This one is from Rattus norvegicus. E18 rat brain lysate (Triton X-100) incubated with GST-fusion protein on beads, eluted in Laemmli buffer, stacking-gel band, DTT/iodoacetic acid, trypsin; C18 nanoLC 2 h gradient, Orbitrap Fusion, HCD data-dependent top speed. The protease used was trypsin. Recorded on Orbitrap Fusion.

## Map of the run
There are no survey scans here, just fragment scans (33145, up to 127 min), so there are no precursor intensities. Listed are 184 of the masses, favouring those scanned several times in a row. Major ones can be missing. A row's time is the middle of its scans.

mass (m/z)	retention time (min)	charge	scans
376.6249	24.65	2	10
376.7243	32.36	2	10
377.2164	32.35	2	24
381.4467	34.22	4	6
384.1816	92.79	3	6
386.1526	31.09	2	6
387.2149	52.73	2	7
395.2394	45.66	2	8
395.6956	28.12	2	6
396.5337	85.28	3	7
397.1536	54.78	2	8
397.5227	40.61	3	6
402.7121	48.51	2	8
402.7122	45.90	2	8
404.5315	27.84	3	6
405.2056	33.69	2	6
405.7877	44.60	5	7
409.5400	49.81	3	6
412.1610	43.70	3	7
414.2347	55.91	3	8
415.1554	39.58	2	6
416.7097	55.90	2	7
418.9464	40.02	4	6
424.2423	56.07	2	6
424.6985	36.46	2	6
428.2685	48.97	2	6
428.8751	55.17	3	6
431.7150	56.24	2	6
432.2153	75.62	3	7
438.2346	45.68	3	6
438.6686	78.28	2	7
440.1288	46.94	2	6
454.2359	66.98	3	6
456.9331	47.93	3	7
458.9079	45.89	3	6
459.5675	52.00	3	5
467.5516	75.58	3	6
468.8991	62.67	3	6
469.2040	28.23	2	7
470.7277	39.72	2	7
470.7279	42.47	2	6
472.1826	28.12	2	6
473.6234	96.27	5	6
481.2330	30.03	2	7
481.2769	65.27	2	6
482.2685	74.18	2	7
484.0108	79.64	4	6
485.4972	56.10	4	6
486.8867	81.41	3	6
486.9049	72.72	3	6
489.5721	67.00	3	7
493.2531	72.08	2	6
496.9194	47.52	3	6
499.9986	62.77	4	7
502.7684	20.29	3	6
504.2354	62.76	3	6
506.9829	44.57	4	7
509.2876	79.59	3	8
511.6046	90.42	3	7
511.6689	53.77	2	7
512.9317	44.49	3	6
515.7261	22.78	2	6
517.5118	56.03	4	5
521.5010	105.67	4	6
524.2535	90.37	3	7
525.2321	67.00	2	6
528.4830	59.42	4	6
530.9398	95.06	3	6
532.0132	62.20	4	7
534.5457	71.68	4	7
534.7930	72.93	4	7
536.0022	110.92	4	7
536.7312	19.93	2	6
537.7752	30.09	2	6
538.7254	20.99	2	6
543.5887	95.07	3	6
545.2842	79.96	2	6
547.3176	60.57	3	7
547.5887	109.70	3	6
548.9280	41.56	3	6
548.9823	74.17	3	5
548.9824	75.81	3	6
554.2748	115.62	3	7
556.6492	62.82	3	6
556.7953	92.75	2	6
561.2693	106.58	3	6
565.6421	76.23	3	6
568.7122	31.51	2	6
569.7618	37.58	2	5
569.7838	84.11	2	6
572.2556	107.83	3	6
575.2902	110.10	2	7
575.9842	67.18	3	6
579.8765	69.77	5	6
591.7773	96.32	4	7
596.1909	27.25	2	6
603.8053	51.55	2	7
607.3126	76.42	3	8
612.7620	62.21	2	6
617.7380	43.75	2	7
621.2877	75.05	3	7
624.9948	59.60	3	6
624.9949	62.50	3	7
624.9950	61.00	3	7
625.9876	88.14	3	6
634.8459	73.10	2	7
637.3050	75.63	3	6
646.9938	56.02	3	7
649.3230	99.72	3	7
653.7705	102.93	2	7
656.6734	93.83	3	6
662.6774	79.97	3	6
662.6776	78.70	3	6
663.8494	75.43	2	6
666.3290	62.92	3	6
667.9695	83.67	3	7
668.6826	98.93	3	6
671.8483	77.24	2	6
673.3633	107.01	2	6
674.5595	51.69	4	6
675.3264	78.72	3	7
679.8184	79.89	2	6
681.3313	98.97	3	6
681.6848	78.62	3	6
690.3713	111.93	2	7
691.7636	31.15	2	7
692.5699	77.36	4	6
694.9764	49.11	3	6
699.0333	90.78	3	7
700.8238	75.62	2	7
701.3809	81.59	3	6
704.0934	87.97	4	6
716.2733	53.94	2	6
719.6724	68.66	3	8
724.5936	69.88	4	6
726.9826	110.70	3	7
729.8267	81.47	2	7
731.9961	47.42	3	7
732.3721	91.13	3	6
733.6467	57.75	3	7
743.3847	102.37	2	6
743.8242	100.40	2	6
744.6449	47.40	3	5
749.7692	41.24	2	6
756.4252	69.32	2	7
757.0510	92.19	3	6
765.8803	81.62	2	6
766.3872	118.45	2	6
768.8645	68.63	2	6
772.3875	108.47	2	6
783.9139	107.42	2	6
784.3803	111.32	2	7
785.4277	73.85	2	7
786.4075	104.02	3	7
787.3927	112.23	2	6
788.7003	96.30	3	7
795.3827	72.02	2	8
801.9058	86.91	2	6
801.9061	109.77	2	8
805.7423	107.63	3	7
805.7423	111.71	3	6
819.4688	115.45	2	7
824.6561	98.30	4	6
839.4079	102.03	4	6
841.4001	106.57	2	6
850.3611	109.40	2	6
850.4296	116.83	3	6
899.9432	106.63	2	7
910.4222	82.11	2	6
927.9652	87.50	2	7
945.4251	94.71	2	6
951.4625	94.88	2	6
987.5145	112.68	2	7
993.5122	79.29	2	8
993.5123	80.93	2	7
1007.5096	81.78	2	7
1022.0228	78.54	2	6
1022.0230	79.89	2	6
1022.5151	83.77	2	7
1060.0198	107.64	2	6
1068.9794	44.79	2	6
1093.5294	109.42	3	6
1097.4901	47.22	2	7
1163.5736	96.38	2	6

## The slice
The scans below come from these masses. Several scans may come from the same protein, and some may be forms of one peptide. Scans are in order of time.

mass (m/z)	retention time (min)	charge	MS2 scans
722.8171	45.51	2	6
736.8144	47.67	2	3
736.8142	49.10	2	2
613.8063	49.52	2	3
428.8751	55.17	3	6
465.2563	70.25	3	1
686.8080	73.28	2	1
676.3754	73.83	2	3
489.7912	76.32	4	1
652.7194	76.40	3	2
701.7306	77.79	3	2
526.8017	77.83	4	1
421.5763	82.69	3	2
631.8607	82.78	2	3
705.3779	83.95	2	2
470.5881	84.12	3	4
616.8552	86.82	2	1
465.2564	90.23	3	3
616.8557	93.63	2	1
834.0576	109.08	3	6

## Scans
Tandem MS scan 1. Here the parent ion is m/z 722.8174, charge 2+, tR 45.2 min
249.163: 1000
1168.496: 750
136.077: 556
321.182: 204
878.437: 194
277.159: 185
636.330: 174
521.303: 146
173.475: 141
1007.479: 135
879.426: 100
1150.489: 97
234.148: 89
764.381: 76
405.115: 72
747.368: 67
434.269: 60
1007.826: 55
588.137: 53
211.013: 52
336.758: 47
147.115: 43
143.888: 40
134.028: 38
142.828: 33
Candidate: YIC[Carboxymethyl]ENQDSISSK
ID confidence: 99%
Assignments: 136.077 is immonium Y | 147.115 is y1 | 234.148 is y2 | 249.163 is a2 | 277.159 is b2 | 321.182 is y3 | 405.115 is internal C[Carboxymethyl]EN | 434.269 is y4 | 521.303 is y5 | 636.330 is y6 | 747.368 is y7-NH3 | 878.437 is y8 | 1007.479 is y9 | 1150.489 is y10-H2O | 1168.496 is y10

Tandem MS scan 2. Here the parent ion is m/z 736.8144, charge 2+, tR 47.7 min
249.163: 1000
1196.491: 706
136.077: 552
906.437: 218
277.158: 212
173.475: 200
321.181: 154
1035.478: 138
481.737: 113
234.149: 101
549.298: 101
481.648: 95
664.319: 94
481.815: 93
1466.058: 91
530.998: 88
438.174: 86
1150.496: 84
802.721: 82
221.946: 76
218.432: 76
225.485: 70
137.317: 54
Compared with scan 1, the neutral mass is about 27.99 Da heavier. Recurring here: scan 1's b2, y2 and y3. Shifted by that mass: that scan's y5 to 549.298, y6 to 664.319, y8 to 906.437, y9 to 1035.478, y10 to 1196.491.
Candidate: YIC[Carboxymethyl]ENQDS[Formyl]ISSK
ID confidence: 85%
Lower-ranked matches: other 15%
Assignments: 136.077 is immonium Y | 234.149 is y2 | 249.163 is a2 | 277.158 is b2 | 321.181 is y3 | 438.174 is b3 | 549.298 is y5 | 664.319 is y6 | 906.437 is y8 | 1035.478 is y9 | 1196.491 is y10

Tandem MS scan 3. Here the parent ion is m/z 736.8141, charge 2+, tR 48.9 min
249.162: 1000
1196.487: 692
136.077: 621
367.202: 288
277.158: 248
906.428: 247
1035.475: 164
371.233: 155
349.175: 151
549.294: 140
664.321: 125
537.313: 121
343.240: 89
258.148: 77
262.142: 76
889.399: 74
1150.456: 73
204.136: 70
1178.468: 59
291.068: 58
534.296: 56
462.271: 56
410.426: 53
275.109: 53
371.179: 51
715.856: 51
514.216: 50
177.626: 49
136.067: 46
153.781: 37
Same precursor as scan 2. A modification may sit on another residue here, which would move the fragments between the two sites. The peaks in common include scan 2's b2, y5, y6, y8, y9 and y10.
Candidate: YIC[Carboxymethyl]ENQDSISS[Formyl]K
ID confidence: 85%
Lower-ranked matches: YIC[Carboxymethyl]ENQDSIS[Formyl]SK 5%
Assignments (top candidate): 136.077 is immonium Y | 249.162 is a2 | 262.142 is y2 | 275.109 is internal IC[Carboxymethyl] | 277.158 is b2 | 291.068 is internal C[Carboxymethyl]E | 349.175 is y3 | 549.294 is y5 | 664.321 is y6 | 889.399 is y8-NH3 | 906.428 is y8 | 1035.475 is y9 | 1178.468 is y10-H2O | 1196.487 is y10

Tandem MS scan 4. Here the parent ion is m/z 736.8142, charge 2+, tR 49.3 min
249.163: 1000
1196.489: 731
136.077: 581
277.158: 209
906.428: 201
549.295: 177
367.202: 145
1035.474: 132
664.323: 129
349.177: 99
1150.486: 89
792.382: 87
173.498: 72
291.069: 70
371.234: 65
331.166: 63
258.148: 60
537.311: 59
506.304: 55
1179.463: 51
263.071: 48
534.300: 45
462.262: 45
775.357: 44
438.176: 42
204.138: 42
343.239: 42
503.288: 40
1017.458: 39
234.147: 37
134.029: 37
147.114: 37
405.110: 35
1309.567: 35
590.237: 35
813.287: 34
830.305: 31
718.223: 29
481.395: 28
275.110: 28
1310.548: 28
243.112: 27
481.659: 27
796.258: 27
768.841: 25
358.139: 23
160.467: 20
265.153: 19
Same precursor as scan 3 and at about the same time. A modification may sit on another residue here, which would move the fragments between the two sites. Recurring here: scan 3's b2, y3, y5, y6, y8, y9 and y10.
Candidate: YIC[Carboxymethyl]ENQDSIS[Formyl]SK
ID confidence: 85%
Lower-ranked matches: YIC[Carboxymethyl]ENQDSISS[Formyl]K 5%
Assignments (top candidate): 136.077 is immonium Y | 147.114 is y1 | 234.147 is y2 | 243.112 is internal NQ | 249.163 is a2 | 263.071 is internal C[Carboxymethyl]E-CO | 275.110 is internal IC[Carboxymethyl] | 277.158 is b2 | 291.069 is internal C[Carboxymethyl]E | 331.166 is y3-H2O | 349.177 is y3 | 358.139 is internal NQD | 405.110 is internal C[Carboxymethyl]EN | 438.176 is b3 | 462.262 is y4 | 549.295 is y5 | 590.237 is y10-NH3 2+ | 664.323 is y6 | 775.357 is y7-NH3 | 792.382 is y7 | 906.428 is y8 | 1017.458 is y9-H2O | 1035.474 is y9 | 1179.463 is y10-NH3 | 1196.489 is y10 | 1309.567 is y11

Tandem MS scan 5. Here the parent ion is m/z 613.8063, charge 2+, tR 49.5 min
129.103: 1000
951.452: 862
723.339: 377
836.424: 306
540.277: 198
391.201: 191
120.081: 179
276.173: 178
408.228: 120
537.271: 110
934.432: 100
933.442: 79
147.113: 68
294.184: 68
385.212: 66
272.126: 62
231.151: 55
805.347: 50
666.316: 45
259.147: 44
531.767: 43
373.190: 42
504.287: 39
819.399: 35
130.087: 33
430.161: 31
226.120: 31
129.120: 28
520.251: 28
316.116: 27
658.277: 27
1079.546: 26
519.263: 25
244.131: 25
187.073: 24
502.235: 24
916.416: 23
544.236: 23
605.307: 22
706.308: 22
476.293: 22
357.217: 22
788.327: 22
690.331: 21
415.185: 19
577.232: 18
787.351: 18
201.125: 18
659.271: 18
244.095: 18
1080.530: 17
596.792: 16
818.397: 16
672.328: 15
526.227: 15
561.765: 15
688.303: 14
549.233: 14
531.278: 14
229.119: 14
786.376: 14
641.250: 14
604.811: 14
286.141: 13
Candidate: FKDLGEENFK
ID confidence: 99%
Assignments: 120.081 is immonium F | 129.103 is y1-H2O | 130.087 is y1-NH3 | 147.113 is y1 | 187.073 is internal GE | 201.125 is internal DL-CO | 229.119 is internal DL | 244.095 is internal EN | 244.131 is internal KD | 259.147 is b2-NH3 | 276.173 is b2 | 286.141 is internal DLG | 294.184 is y2 | 316.116 is internal GEE | 357.217 is internal KDL | 373.190 is b3-H2O | 391.201 is b3 | 408.228 is y3 | 415.185 is internal DLGE | 430.161 is internal GEEN | 476.293 is a4 | 504.287 is b4 | 519.263 is y4-H2O | 531.767 is y9-NH3 2+ | 537.271 is y4 | 540.277 is y9 2+ | 604.811 is parent-H2O 2+ | 666.316 is y5 | 706.308 is y6-NH3 | 723.339 is y6 | 819.399 is b7 | 836.424 is y7 | 916.416 is b8-NH3 | 933.442 is b8 | 934.432 is y8-NH3 | 951.452 is y8 | 1079.546 is y9

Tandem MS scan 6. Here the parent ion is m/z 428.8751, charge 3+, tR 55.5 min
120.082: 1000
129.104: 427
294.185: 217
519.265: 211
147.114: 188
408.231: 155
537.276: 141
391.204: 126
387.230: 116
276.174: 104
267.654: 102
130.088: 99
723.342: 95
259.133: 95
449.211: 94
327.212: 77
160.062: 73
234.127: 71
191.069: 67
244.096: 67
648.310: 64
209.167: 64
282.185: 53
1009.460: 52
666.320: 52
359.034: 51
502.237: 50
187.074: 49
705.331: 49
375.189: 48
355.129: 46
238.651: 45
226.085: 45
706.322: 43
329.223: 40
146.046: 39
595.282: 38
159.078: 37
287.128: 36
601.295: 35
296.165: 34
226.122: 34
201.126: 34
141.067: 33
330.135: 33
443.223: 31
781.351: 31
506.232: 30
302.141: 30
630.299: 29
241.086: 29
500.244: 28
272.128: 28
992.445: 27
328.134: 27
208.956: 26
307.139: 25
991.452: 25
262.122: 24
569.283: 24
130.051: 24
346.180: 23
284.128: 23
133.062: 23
Candidate: unidentified

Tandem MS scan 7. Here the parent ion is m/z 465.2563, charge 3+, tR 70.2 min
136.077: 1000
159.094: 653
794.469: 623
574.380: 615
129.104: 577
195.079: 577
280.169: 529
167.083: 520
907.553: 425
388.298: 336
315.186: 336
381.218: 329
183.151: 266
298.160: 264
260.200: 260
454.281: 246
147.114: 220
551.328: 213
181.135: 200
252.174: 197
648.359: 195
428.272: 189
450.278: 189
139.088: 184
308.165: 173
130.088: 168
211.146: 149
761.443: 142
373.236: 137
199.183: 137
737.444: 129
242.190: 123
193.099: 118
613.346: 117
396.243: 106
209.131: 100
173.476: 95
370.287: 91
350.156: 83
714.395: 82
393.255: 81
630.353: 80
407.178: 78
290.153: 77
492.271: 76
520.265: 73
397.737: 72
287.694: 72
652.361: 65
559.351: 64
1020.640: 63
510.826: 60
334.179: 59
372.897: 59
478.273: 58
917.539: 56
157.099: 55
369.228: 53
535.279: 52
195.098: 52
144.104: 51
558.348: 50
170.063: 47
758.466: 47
Candidate: [Acetyl]-M[Oxidation]SPILGYWKIK
ID confidence: 99%
Assignments: 129.104 is y1-H2O | 130.088 is y1-NH3 | 136.077 is immonium Y | 147.114 is y1 | 159.094 is immonium W | 183.151 is internal PI-CO | 211.146 is internal PI | 242.190 is y2-H2O | 260.200 is y2 | 287.694 is y4 2+ | 315.186 is internal WK | 334.179 is internal LGY | 350.156 is internal YW | 369.228 is y5 2+ | 370.287 is y3-H2O | 373.236 is y9 3+ | 388.298 is y3 | 397.737 is y6 2+ | 407.178 is internal GYW | 428.272 is internal WKI | 454.281 is y7 2+ | 510.826 is y8 2+ | 520.265 is internal LGYW | 535.279 is internal GYWK | 559.351 is y9 2+ | 574.380 is y4 | 737.444 is y5 | 794.469 is y6 | 907.553 is y7 | 1020.640 is y8

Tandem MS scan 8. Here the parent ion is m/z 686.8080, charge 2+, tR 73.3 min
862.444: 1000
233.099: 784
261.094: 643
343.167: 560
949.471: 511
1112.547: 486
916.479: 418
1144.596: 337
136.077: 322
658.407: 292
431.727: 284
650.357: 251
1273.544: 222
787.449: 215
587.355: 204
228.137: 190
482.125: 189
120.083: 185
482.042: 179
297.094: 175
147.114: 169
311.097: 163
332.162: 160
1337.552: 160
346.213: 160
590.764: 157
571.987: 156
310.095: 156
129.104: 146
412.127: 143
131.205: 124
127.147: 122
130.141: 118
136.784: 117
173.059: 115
Candidate: VC[Carboxymethyl]YSPDFENLK
ID confidence: 99%
Assignments: 120.083 is immonium F | 129.104 is y1-H2O | 136.077 is immonium Y | 147.114 is y1 | 228.137 is internal NL | 233.099 is a2 | 261.094 is b2 | 431.727 is y7 2+ | 650.357 is y5 | 862.444 is y7 | 949.471 is y8 | 1112.547 is y9 | 1273.544 is y10

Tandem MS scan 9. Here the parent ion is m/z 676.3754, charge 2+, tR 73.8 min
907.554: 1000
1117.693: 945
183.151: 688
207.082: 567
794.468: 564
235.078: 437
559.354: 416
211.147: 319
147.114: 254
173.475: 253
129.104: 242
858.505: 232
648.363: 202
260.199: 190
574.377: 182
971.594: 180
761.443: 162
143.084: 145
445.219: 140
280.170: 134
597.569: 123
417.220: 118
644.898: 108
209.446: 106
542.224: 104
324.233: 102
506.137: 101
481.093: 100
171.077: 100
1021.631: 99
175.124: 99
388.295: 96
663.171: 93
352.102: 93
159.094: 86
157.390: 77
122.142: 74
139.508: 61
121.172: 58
Relative to scan 7, the neutral mass is about 42.01 Da lighter. Recurring here: that scan's y1, y2, y3, y4, y6, y7 and y9 2+.
Candidate: M[Oxidation]SPILGYWKIK
ID confidence: 99%
Assignments: 129.104 is y1-H2O | 147.114 is y1 | 159.094 is immonium W | 171.077 is b2-CH4SO | 183.151 is internal PI-CO | 207.082 is a2 | 211.147 is internal PI | 235.078 is b2 | 260.199 is y2 | 324.233 is internal PIL | 388.295 is y3 | 417.220 is a4 | 445.219 is b4 | 559.354 is y9 2+ | 574.377 is y4 | 794.468 is y6 | 907.554 is y7 | 1117.693 is y9

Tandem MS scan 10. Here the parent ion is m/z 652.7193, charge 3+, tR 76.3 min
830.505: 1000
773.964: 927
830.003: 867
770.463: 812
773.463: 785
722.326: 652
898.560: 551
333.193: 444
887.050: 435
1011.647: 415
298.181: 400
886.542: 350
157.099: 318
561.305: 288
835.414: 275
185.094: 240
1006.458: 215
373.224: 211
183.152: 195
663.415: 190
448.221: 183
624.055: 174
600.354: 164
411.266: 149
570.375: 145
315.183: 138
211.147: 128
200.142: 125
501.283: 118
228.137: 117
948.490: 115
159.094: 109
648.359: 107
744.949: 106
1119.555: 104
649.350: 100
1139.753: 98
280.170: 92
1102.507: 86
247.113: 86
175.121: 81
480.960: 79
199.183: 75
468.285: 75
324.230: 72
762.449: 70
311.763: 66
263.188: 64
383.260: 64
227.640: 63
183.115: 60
Candidate: SPILGYWKIKGLVQPTR
ID confidence: 99%
Assignments: 157.099 is a2 | 159.094 is immonium W | 175.121 is y1 | 183.152 is internal PI-CO | 185.094 is b2 | 211.147 is internal PI | 280.170 is b3-H2O | 298.181 is b3 | 315.183 is internal WK | 324.230 is internal PIL | 373.224 is y3 | 411.266 is b4 | 468.285 is b5 | 501.283 is y4 | 570.375 is y10 2+ | 600.354 is y5 | 663.415 is y11 2+ | 744.949 is y12 2+ | 770.463 is y7 | 773.463 is y13 2+ | 773.964 is y13 2+ isotope | 830.003 is y14 2+ | 830.505 is y14 2+ isotope | 886.542 is y15 2+ | 887.050 is y15 2+ isotope | 898.560 is y8 | 1011.647 is y9
Further peaks fit a co-eluting peptide: NLNEKDYELLC[Carboxymethyl]LDGTR, charge 3, m/z 651.98; its peaks: 228.137 is b2 | 333.193 is y3 | 448.221 is y4 | 561.305 is y5 | 722.326 is y6 | 835.414 is y7 | 948.490 is y8 | 1006.458 is b8 | 1119.555 is b9

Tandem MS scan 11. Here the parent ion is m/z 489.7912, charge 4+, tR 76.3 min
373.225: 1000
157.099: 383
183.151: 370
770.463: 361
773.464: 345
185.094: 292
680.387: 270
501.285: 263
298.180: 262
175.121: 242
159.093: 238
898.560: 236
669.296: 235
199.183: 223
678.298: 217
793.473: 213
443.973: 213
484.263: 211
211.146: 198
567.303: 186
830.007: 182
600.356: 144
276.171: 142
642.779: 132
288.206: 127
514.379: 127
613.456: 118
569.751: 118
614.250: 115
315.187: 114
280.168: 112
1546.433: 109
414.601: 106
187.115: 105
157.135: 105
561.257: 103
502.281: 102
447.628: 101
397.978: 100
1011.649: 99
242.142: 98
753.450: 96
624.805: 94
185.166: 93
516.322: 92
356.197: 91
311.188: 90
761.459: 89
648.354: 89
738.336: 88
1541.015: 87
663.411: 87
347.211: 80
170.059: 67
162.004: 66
Same neutral mass as scan 10, at another charge and at about the same time. Shared peaks include scan 10's y4, y5, y7, y8, y9, y11 2+, y13 2+ and y14 2+.
Candidate: SPILGYWKIKGLVQPTR
ID confidence: 99%
Assignments: 157.099 is a2 | 159.093 is immonium W | 175.121 is y1 | 183.151 is internal PI-CO | 185.094 is b2 | 187.115 is y3 2+ | 211.146 is internal PI | 242.142 is y4-H2O 2+ | 276.171 is y2 | 280.168 is b3-H2O | 298.180 is b3 | 315.187 is internal WK | 356.197 is y3-NH3 | 373.225 is y3 | 484.263 is y4-NH3 | 501.285 is y4 | 600.356 is y5 | 663.411 is y11 2+ | 770.463 is y7 | 773.464 is y13 2+ | 830.007 is y14 2+ | 898.560 is y8 | 1011.649 is y9

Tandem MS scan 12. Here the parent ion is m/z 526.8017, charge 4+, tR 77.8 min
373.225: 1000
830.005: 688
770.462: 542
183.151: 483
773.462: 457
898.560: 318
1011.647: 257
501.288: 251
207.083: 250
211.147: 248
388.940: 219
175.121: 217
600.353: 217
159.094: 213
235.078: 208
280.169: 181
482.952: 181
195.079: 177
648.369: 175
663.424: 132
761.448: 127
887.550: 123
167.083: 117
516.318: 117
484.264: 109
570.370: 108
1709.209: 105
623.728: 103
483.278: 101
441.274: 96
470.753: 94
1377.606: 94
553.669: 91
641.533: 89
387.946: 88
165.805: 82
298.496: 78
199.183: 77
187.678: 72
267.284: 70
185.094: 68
Candidate: M[Oxidation]SPILGYWKIKGLVQPTR as its M+1 isotope
ID confidence: 98%
Assignments: 159.094 is immonium W | 167.083 is internal SP-H2O | 175.121 is y1 | 183.151 is internal PI-CO | 185.094 is internal SP | 207.083 is a2 | 211.147 is internal PI | 235.078 is b2 | 373.225 is y3 | 441.274 is y8-NH3 2+ | 483.278 is y4-H2O | 484.264 is y4-NH3 | 501.288 is y4 | 553.669 is y14 3+ | 570.370 is y10 2+ | 600.353 is y5 | 663.424 is y11 2+ | 770.462 is y7 | 773.462 is y13 2+ | 830.005 is y14 2+ | 898.560 is y8 | 1011.647 is y9

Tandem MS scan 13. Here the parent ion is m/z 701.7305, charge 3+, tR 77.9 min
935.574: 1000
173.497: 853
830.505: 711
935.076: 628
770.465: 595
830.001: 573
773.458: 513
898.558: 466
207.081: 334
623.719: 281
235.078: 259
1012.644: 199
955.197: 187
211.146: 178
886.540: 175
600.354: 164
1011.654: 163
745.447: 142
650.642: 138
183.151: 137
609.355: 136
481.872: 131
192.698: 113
Compared with scan 9, this peptide measures about 751.43 Da heavier. Shared peaks include scan 9's b2. Shifted by that mass, divided by the ion's charge: that scan's y1 to 898.558 (y8 here), y9 2+ to 935.076 (y16 2+ here).
Candidate: M[Oxidation]SPILGYWKIKGLVQPTR
ID confidence: 90%
Assignments: 183.151 is internal PI-CO | 207.081 is a2 | 211.146 is internal PI | 235.078 is b2 | 600.354 is y5 | 623.719 is y16 3+ | 770.465 is y7 | 773.458 is y13 2+ | 830.001 is y14 2+ | 830.505 is y14 2+ isotope | 886.540 is y15 2+ | 898.558 is y8 | 935.076 is y16 2+ | 935.574 is y16 2+ isotope

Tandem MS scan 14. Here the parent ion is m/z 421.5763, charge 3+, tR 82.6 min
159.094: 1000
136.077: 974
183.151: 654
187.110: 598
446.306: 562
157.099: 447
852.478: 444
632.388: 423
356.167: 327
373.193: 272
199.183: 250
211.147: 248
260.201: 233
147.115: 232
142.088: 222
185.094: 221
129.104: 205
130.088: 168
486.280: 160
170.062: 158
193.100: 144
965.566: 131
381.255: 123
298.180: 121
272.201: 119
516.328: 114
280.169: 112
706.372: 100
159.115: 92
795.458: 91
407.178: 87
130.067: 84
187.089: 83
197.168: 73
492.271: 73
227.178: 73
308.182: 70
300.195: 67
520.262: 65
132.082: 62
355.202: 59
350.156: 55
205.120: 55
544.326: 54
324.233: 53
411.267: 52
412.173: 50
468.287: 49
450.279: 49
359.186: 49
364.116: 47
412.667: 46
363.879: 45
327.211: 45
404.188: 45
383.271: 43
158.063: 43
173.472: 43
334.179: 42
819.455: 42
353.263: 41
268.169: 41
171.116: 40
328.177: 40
Compared with scan 10, the neutral mass is about 693.43 Da lighter. Shared peaks include that scan's b2, b3, b4 and b5.
Candidate: SPILGYWK[Carboxymethyl]IK
ID confidence: 75%
Lower-ranked matches: other 25%
Assignments: 129.104 is y1-H2O | 130.088 is y1-NH3 | 136.077 is immonium Y | 147.115 is y1 | 157.099 is a2 | 159.094 is immonium W | 171.116 is internal LG | 183.151 is internal PI-CO | 185.094 is b2 | 199.183 is internal IL-CO | 211.147 is internal PI | 227.178 is internal IL | 260.201 is y2 | 272.201 is internal K[Carboxymethyl]I-CO | 280.169 is b3-H2O | 298.180 is b3 | 300.195 is internal K[Carboxymethyl]I | 308.182 is y4-NH3 2+ | 324.233 is internal PIL | 334.179 is internal LGY | 350.156 is internal YW | 373.193 is internal WK[Carboxymethyl] | 381.255 is internal PILG | 383.271 is a4 | 407.178 is internal GYW | 411.267 is b4 | 446.306 is y3 | 450.279 is b5-H2O | 468.287 is b5 | 486.280 is internal WK[Carboxymethyl]I | 520.262 is internal LGYW | 632.388 is y4 | 795.458 is y5 | 852.478 is y6 | 965.566 is y7

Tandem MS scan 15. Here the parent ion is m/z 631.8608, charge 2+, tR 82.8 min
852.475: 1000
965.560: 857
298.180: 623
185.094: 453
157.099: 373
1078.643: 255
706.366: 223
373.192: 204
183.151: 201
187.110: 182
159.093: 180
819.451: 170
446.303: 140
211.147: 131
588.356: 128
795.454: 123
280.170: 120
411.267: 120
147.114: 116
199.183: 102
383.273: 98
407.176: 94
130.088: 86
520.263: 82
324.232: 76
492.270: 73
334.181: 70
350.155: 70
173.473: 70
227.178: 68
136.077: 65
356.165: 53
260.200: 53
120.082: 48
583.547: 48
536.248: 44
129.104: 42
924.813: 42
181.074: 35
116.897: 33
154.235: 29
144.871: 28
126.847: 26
Against scan 10, the neutral mass is about 693.43 Da lighter. Recurring here: that scan's b2, b3 and b4.
Candidate: SPILGYWK[Carboxymethyl]IK
ID confidence: 75%
Lower-ranked matches: other 25%
Assignments: 129.104 is y1-H2O | 130.088 is y1-NH3 | 136.077 is immonium Y | 147.114 is y1 | 157.099 is a2 | 159.093 is immonium W | 183.151 is internal PI-CO | 185.094 is b2 | 199.183 is internal IL-CO | 211.147 is internal PI | 227.178 is internal IL | 260.200 is y2 | 280.170 is b3-H2O | 298.180 is b3 | 324.232 is internal PIL | 334.181 is internal LGY | 350.155 is internal YW | 373.192 is internal WK[Carboxymethyl] | 383.273 is a4 | 407.176 is internal GYW | 411.267 is b4 | 446.303 is y3 | 520.263 is internal LGYW | 588.356 is y9 2+ | 795.454 is y5 | 852.475 is y6 | 965.560 is y7 | 1078.643 is y8

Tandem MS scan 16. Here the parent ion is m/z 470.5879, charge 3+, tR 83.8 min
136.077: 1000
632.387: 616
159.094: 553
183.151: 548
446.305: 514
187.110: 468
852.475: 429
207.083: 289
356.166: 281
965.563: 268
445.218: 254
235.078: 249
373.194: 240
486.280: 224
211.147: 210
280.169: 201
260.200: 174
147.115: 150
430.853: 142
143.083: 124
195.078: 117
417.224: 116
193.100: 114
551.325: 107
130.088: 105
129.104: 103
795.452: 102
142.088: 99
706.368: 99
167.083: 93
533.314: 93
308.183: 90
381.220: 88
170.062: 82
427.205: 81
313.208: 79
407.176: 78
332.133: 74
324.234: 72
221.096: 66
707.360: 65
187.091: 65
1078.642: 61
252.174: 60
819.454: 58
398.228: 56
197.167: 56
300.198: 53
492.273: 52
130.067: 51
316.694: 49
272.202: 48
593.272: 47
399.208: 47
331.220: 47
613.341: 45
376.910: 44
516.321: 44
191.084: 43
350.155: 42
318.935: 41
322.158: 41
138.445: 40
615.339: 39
Relative to scan 9, the neutral mass is about 58.01 Da heavier. Shared peaks include that scan's b2, b4, y1 and y2. Shifted by that mass: that scan's y3 to 446.305, y4 to 632.387, y6 to 852.475, y7 to 965.563.
Candidate: M[Oxidation]SPILGYWK[Carboxymethyl]IK
ID confidence: 75%
Lower-ranked matches: other 25%
Assignments: 129.104 is y1-H2O | 130.088 is y1-NH3 | 136.077 is immonium Y | 147.115 is y1 | 159.094 is immonium W | 183.151 is internal PI-CO | 193.100 is internal GY-CO | 207.083 is a2 | 211.147 is internal PI | 221.096 is internal GY | 235.078 is b2 | 260.200 is y2 | 272.202 is internal K[Carboxymethyl]I-CO | 300.198 is internal K[Carboxymethyl]I | 308.183 is y4-NH3 2+ | 316.694 is y4 2+ | 322.158 is internal YW-CO | 324.234 is internal PIL | 332.133 is b3 | 350.155 is internal YW | 373.194 is internal WK[Carboxymethyl] | 381.220 is b4-CH4SO | 398.228 is y5 2+ | 407.176 is internal GYW | 417.224 is a4 | 427.205 is b4-H2O | 445.218 is b4 | 446.305 is y3 | 486.280 is internal WK[Carboxymethyl]I | 551.325 is b6-CH4SO | 632.387 is y4 | 795.452 is y5 | 852.475 is y6 | 965.563 is y7 | 1078.642 is y8

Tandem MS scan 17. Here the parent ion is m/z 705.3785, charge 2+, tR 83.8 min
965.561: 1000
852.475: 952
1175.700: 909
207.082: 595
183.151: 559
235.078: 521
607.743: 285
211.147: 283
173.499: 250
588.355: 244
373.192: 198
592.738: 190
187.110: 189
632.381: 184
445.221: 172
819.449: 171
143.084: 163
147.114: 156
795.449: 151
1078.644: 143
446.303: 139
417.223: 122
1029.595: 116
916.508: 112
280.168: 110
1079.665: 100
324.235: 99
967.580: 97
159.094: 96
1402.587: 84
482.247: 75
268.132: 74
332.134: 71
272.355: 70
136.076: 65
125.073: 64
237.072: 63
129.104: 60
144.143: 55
Compared with scan 9, the neutral mass is about 58.01 Da heavier. The peaks in common include that scan's b2, b4 and y1. Moved by the same mass: that scan's y3 to 446.303, y4 to 632.381, y6 to 852.475, y7 to 965.561, y9 to 1175.700.
Candidate: M[Oxidation]SPILGYWK[Carboxymethyl]IK
ID confidence: 75%
Lower-ranked matches: other 25%
Assignments: 129.104 is y1-H2O | 136.076 is immonium Y | 147.114 is y1 | 159.094 is immonium W | 183.151 is internal PI-CO | 207.082 is a2 | 211.147 is internal PI | 235.078 is b2 | 268.132 is b3-CH4SO | 324.235 is internal PIL | 332.134 is b3 | 373.192 is internal WK[Carboxymethyl] | 417.223 is a4 | 445.221 is b4 | 446.303 is y3 | 588.355 is y9 2+ | 632.381 is y4 | 795.449 is y5 | 852.475 is y6 | 965.561 is y7 | 1078.644 is y8 | 1175.700 is y9

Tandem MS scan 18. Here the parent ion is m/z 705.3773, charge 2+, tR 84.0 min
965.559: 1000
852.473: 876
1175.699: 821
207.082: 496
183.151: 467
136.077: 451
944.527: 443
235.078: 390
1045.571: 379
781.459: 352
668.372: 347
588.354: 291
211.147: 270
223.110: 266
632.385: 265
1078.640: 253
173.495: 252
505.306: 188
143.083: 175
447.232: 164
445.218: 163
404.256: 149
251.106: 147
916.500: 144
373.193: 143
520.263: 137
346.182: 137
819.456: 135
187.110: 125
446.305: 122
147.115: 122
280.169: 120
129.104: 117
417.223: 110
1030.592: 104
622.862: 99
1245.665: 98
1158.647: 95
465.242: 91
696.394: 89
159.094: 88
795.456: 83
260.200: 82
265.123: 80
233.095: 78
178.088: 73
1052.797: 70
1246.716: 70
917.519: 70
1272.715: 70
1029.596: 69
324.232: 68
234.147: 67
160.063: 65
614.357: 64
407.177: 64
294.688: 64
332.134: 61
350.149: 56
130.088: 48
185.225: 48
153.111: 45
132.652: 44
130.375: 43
Against scan 9, the neutral mass is about 58.00 Da heavier. Recurring here: that scan's b2, b4, y1 and y2. Moved by the same mass: that scan's y3 to 446.305, y4 to 632.385, y6 to 852.473, y7 to 965.559, y9 to 1175.699.
Candidate: M[Oxidation]SPILGYWK[Carboxymethyl]IK
ID confidence: 75%
Lower-ranked matches: other 25%
Assignments: 129.104 is y1-H2O | 130.088 is y1-NH3 | 136.077 is immonium Y | 147.115 is y1 | 159.094 is immonium W | 183.151 is internal PI-CO | 207.082 is a2 | 211.147 is internal PI | 235.078 is b2 | 260.200 is y2 | 324.232 is internal PIL | 332.134 is b3 | 373.193 is internal WK[Carboxymethyl] | 407.177 is internal GYW | 417.223 is a4 | 445.218 is b4 | 446.305 is y3 | 520.263 is internal LGYW | 588.354 is y9 2+ | 622.862 is y10-H2O 2+ | 632.385 is y4 | 795.456 is y5 | 852.473 is y6 | 965.559 is y7 | 1078.640 is y8 | 1175.699 is y9

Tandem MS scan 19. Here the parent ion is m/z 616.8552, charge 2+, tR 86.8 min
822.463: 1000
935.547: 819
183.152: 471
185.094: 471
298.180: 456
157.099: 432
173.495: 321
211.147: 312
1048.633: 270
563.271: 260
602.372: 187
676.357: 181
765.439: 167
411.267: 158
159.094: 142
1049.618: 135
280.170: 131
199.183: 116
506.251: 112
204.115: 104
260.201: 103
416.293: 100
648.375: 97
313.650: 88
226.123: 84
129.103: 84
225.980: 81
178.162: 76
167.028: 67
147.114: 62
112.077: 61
Compared with scan 10, this peptide measures about 723.44 Da lighter. Shared peaks include scan 10's b2, b3 and b4.
Candidate: SPILGYWK[Formyl]IK
ID confidence: 90%
Assignments: 129.103 is y1-H2O | 147.114 is y1 | 157.099 is a2 | 159.094 is immonium W | 183.152 is internal PI-CO | 185.094 is b2 | 211.147 is internal PI | 260.201 is y2 | 280.170 is b3-H2O | 298.180 is b3 | 411.267 is b4 | 416.293 is y3 | 563.271 is internal GYWK[Formyl] | 602.372 is y4 | 765.439 is y5 | 822.463 is y6 | 935.547 is y7 | 1048.633 is y8

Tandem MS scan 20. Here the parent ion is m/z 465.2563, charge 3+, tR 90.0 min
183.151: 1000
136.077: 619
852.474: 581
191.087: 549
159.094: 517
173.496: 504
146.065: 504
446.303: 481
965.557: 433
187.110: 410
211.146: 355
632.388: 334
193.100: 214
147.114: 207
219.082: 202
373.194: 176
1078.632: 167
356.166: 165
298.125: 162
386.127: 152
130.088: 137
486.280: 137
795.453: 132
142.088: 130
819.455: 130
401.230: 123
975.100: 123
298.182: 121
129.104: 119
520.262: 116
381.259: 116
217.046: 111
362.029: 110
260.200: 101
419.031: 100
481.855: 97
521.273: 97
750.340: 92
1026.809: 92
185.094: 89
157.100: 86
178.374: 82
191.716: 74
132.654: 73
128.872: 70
Candidate: MSPILGYWK[Carboxymethyl]IK
ID confidence: 75%
Lower-ranked matches: other 25%
Assignments: 129.104 is y1-H2O | 130.088 is y1-NH3 | 136.077 is immonium Y | 147.114 is y1 | 157.100 is internal SP-CO | 159.094 is immonium W | 183.151 is internal PI-CO | 185.094 is internal SP | 191.087 is a2 | 211.146 is internal PI | 219.082 is b2 | 260.200 is y2 | 298.125 is b3-H2O | 298.182 is internal SPI | 373.194 is internal WK[Carboxymethyl] | 446.303 is y3 | 486.280 is internal WK[Carboxymethyl]I | 520.262 is internal LGYW | 632.388 is y4 | 795.453 is y5 | 852.474 is y6 | 965.557 is y7 | 1078.632 is y8

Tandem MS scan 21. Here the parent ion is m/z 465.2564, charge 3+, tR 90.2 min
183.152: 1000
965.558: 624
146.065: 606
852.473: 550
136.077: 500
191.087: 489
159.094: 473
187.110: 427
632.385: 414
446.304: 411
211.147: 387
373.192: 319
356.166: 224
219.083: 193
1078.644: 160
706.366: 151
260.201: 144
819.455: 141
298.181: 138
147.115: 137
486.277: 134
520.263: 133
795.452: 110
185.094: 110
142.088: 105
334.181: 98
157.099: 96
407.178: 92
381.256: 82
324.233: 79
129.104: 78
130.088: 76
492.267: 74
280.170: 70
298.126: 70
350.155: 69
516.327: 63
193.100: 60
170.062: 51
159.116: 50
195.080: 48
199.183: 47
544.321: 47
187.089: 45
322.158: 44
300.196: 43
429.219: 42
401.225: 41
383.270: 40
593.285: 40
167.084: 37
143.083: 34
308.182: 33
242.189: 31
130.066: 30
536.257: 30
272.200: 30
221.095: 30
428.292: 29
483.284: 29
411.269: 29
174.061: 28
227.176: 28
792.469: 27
Candidate: MSPILGYWK[Carboxymethyl]IK
ID confidence: 75%
Lower-ranked matches: other 25%
Assignments: 129.104 is y1-H2O | 130.088 is y1-NH3 | 136.077 is immonium Y | 147.115 is y1 | 157.099 is internal SP-CO | 159.094 is immonium W | 167.084 is internal SP-H2O | 183.152 is internal PI-CO | 185.094 is internal SP | 191.087 is a2 | 193.100 is internal GY-CO | 199.183 is internal IL-CO | 211.147 is internal PI | 219.083 is b2 | 221.095 is internal GY | 227.176 is internal IL | 242.189 is y2-H2O | 260.201 is y2 | 272.200 is internal K[Carboxymethyl]I-CO | 280.170 is internal SPI-H2O | 298.126 is b3-H2O | 298.181 is internal SPI | 300.196 is internal K[Carboxymethyl]I | 308.182 is y4-NH3 2+ | 322.158 is internal YW-CO | 324.233 is internal PIL | 334.181 is internal LGY | 350.155 is internal YW | 373.192 is internal WK[Carboxymethyl] | 381.256 is internal PILG | 401.225 is a4 | 407.178 is internal GYW | 411.269 is internal SPIL | 428.292 is y3-H2O | 429.219 is b4 | 446.304 is y3 | 483.284 is y7 2+ | 486.277 is internal WK[Carboxymethyl]I | 520.263 is internal LGYW | 536.257 is internal YWK[Carboxymethyl] | 544.321 is internal PILGY | 632.385 is y4 | 795.452 is y5 | 852.473 is y6 | 965.558 is y7 | 1078.644 is y8

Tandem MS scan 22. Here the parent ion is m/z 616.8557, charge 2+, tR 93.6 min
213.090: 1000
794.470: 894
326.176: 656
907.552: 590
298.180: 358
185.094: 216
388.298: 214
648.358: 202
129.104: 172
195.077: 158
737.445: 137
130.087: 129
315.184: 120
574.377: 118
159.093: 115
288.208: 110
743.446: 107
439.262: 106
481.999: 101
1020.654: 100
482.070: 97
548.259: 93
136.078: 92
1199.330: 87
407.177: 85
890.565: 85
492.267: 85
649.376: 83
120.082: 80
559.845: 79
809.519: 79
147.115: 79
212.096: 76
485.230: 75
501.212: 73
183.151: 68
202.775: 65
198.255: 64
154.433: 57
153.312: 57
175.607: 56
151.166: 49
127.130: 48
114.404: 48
Compared with scan 9, the neutral mass is about 119.04 Da lighter. Recurring here: that scan's y1, y3, y4, y6 and y7. Moved by the same mass: that scan's b4 to 326.176 (b3 here).
Candidate: [Formyl]-SPILGYWKIK
ID confidence: 65%
Lower-ranked matches: S[Formyl]PILGYWKIK 20%
Assignments (top candidate): 129.104 is y1-H2O | 130.087 is y1-NH3 | 136.078 is immonium Y | 147.115 is y1 | 159.093 is immonium W | 185.094 is a2 | 195.077 is b2-H2O | 213.090 is b2 | 298.180 is a3 | 315.184 is internal WK | 326.176 is b3 | 388.298 is y3 | 407.177 is internal GYW | 439.262 is b4 | 574.377 is y4 | 737.445 is y5 | 794.470 is y6 | 907.552 is y7

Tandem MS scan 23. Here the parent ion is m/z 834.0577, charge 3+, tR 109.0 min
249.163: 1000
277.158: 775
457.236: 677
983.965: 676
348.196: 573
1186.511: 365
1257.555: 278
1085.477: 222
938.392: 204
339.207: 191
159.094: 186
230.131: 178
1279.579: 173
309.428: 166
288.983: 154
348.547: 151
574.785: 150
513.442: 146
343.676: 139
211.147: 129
Candidate: no confident match

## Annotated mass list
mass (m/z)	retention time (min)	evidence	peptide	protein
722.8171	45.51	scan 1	YIC[Carboxymethyl]ENQDSISSK	-
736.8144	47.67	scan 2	YIC[Carboxymethyl]ENQDS[Formyl]ISSK	-
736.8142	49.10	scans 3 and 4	YIC[Carboxymethyl]ENQDSIS[Formyl]SK (site uncertain)	-
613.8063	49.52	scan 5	FKDLGEENFK	-
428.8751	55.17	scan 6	unknown	-
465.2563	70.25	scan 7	[Acetyl]-M[Oxidation]SPILGYWKIK	Glutathione S-transferase class-mu 26 kDa isozyme (P08515)
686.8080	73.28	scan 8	VC[Carboxymethyl]YSPDFENLK	Gstm4
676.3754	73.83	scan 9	M[Oxidation]SPILGYWKIK	Glutathione S-transferase class-mu 26 kDa isozyme (P08515)
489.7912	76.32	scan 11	SPILGYWKIKGLVQPTR	Glutathione S-transferase class-mu 26 kDa isozyme (P08515)
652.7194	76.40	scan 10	SPILGYWKIKGLVQPTR	Glutathione S-transferase class-mu 26 kDa isozyme (P08515)
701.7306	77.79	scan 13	M[Oxidation]SPILGYWKIKGLVQPTR	Glutathione S-transferase class-mu 26 kDa isozyme (P08515)
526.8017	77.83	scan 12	M[Oxidation]SPILGYWKIKGLVQPTR as its M+1 isotope	Glutathione S-transferase class-mu 26 kDa isozyme (P08515)
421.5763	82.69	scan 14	SPILGYWK[Carboxymethyl]IK (uncertain)	Glutathione S-transferase class-mu 26 kDa isozyme (P08515), if the peptide is right
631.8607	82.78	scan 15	SPILGYWK[Carboxymethyl]IK (uncertain)	Glutathione S-transferase class-mu 26 kDa isozyme (P08515), if the peptide is right
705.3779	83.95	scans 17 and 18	M[Oxidation]SPILGYWK[Carboxymethyl]IK (uncertain)	Glutathione S-transferase class-mu 26 kDa isozyme (P08515), if the peptide is right
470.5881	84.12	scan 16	M[Oxidation]SPILGYWK[Carboxymethyl]IK (uncertain)	Glutathione S-transferase class-mu 26 kDa isozyme (P08515), if the peptide is right
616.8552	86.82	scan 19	SPILGYWK[Formyl]IK	Glutathione S-transferase class-mu 26 kDa isozyme (P08515)
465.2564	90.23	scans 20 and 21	MSPILGYWK[Carboxymethyl]IK (uncertain)	Glutathione S-transferase class-mu 26 kDa isozyme (P08515), if the peptide is right
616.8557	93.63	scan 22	[Formyl]-SPILGYWKIK (site uncertain)	Glutathione S-transferase class-mu 26 kDa isozyme (P08515)
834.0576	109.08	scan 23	unknown	-

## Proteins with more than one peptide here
- Scans 7, 9, 10, 11, 12, 13, 19 and 22: 4 peptides of Glutathione S-transferase class-mu 26 kDa isozyme (P08515, Schistosoma japonicum). These scans cover residues 1-18 of its 218 residues. Scans 14, 15, 16, 17, 18, 20 and 21 may belong here too.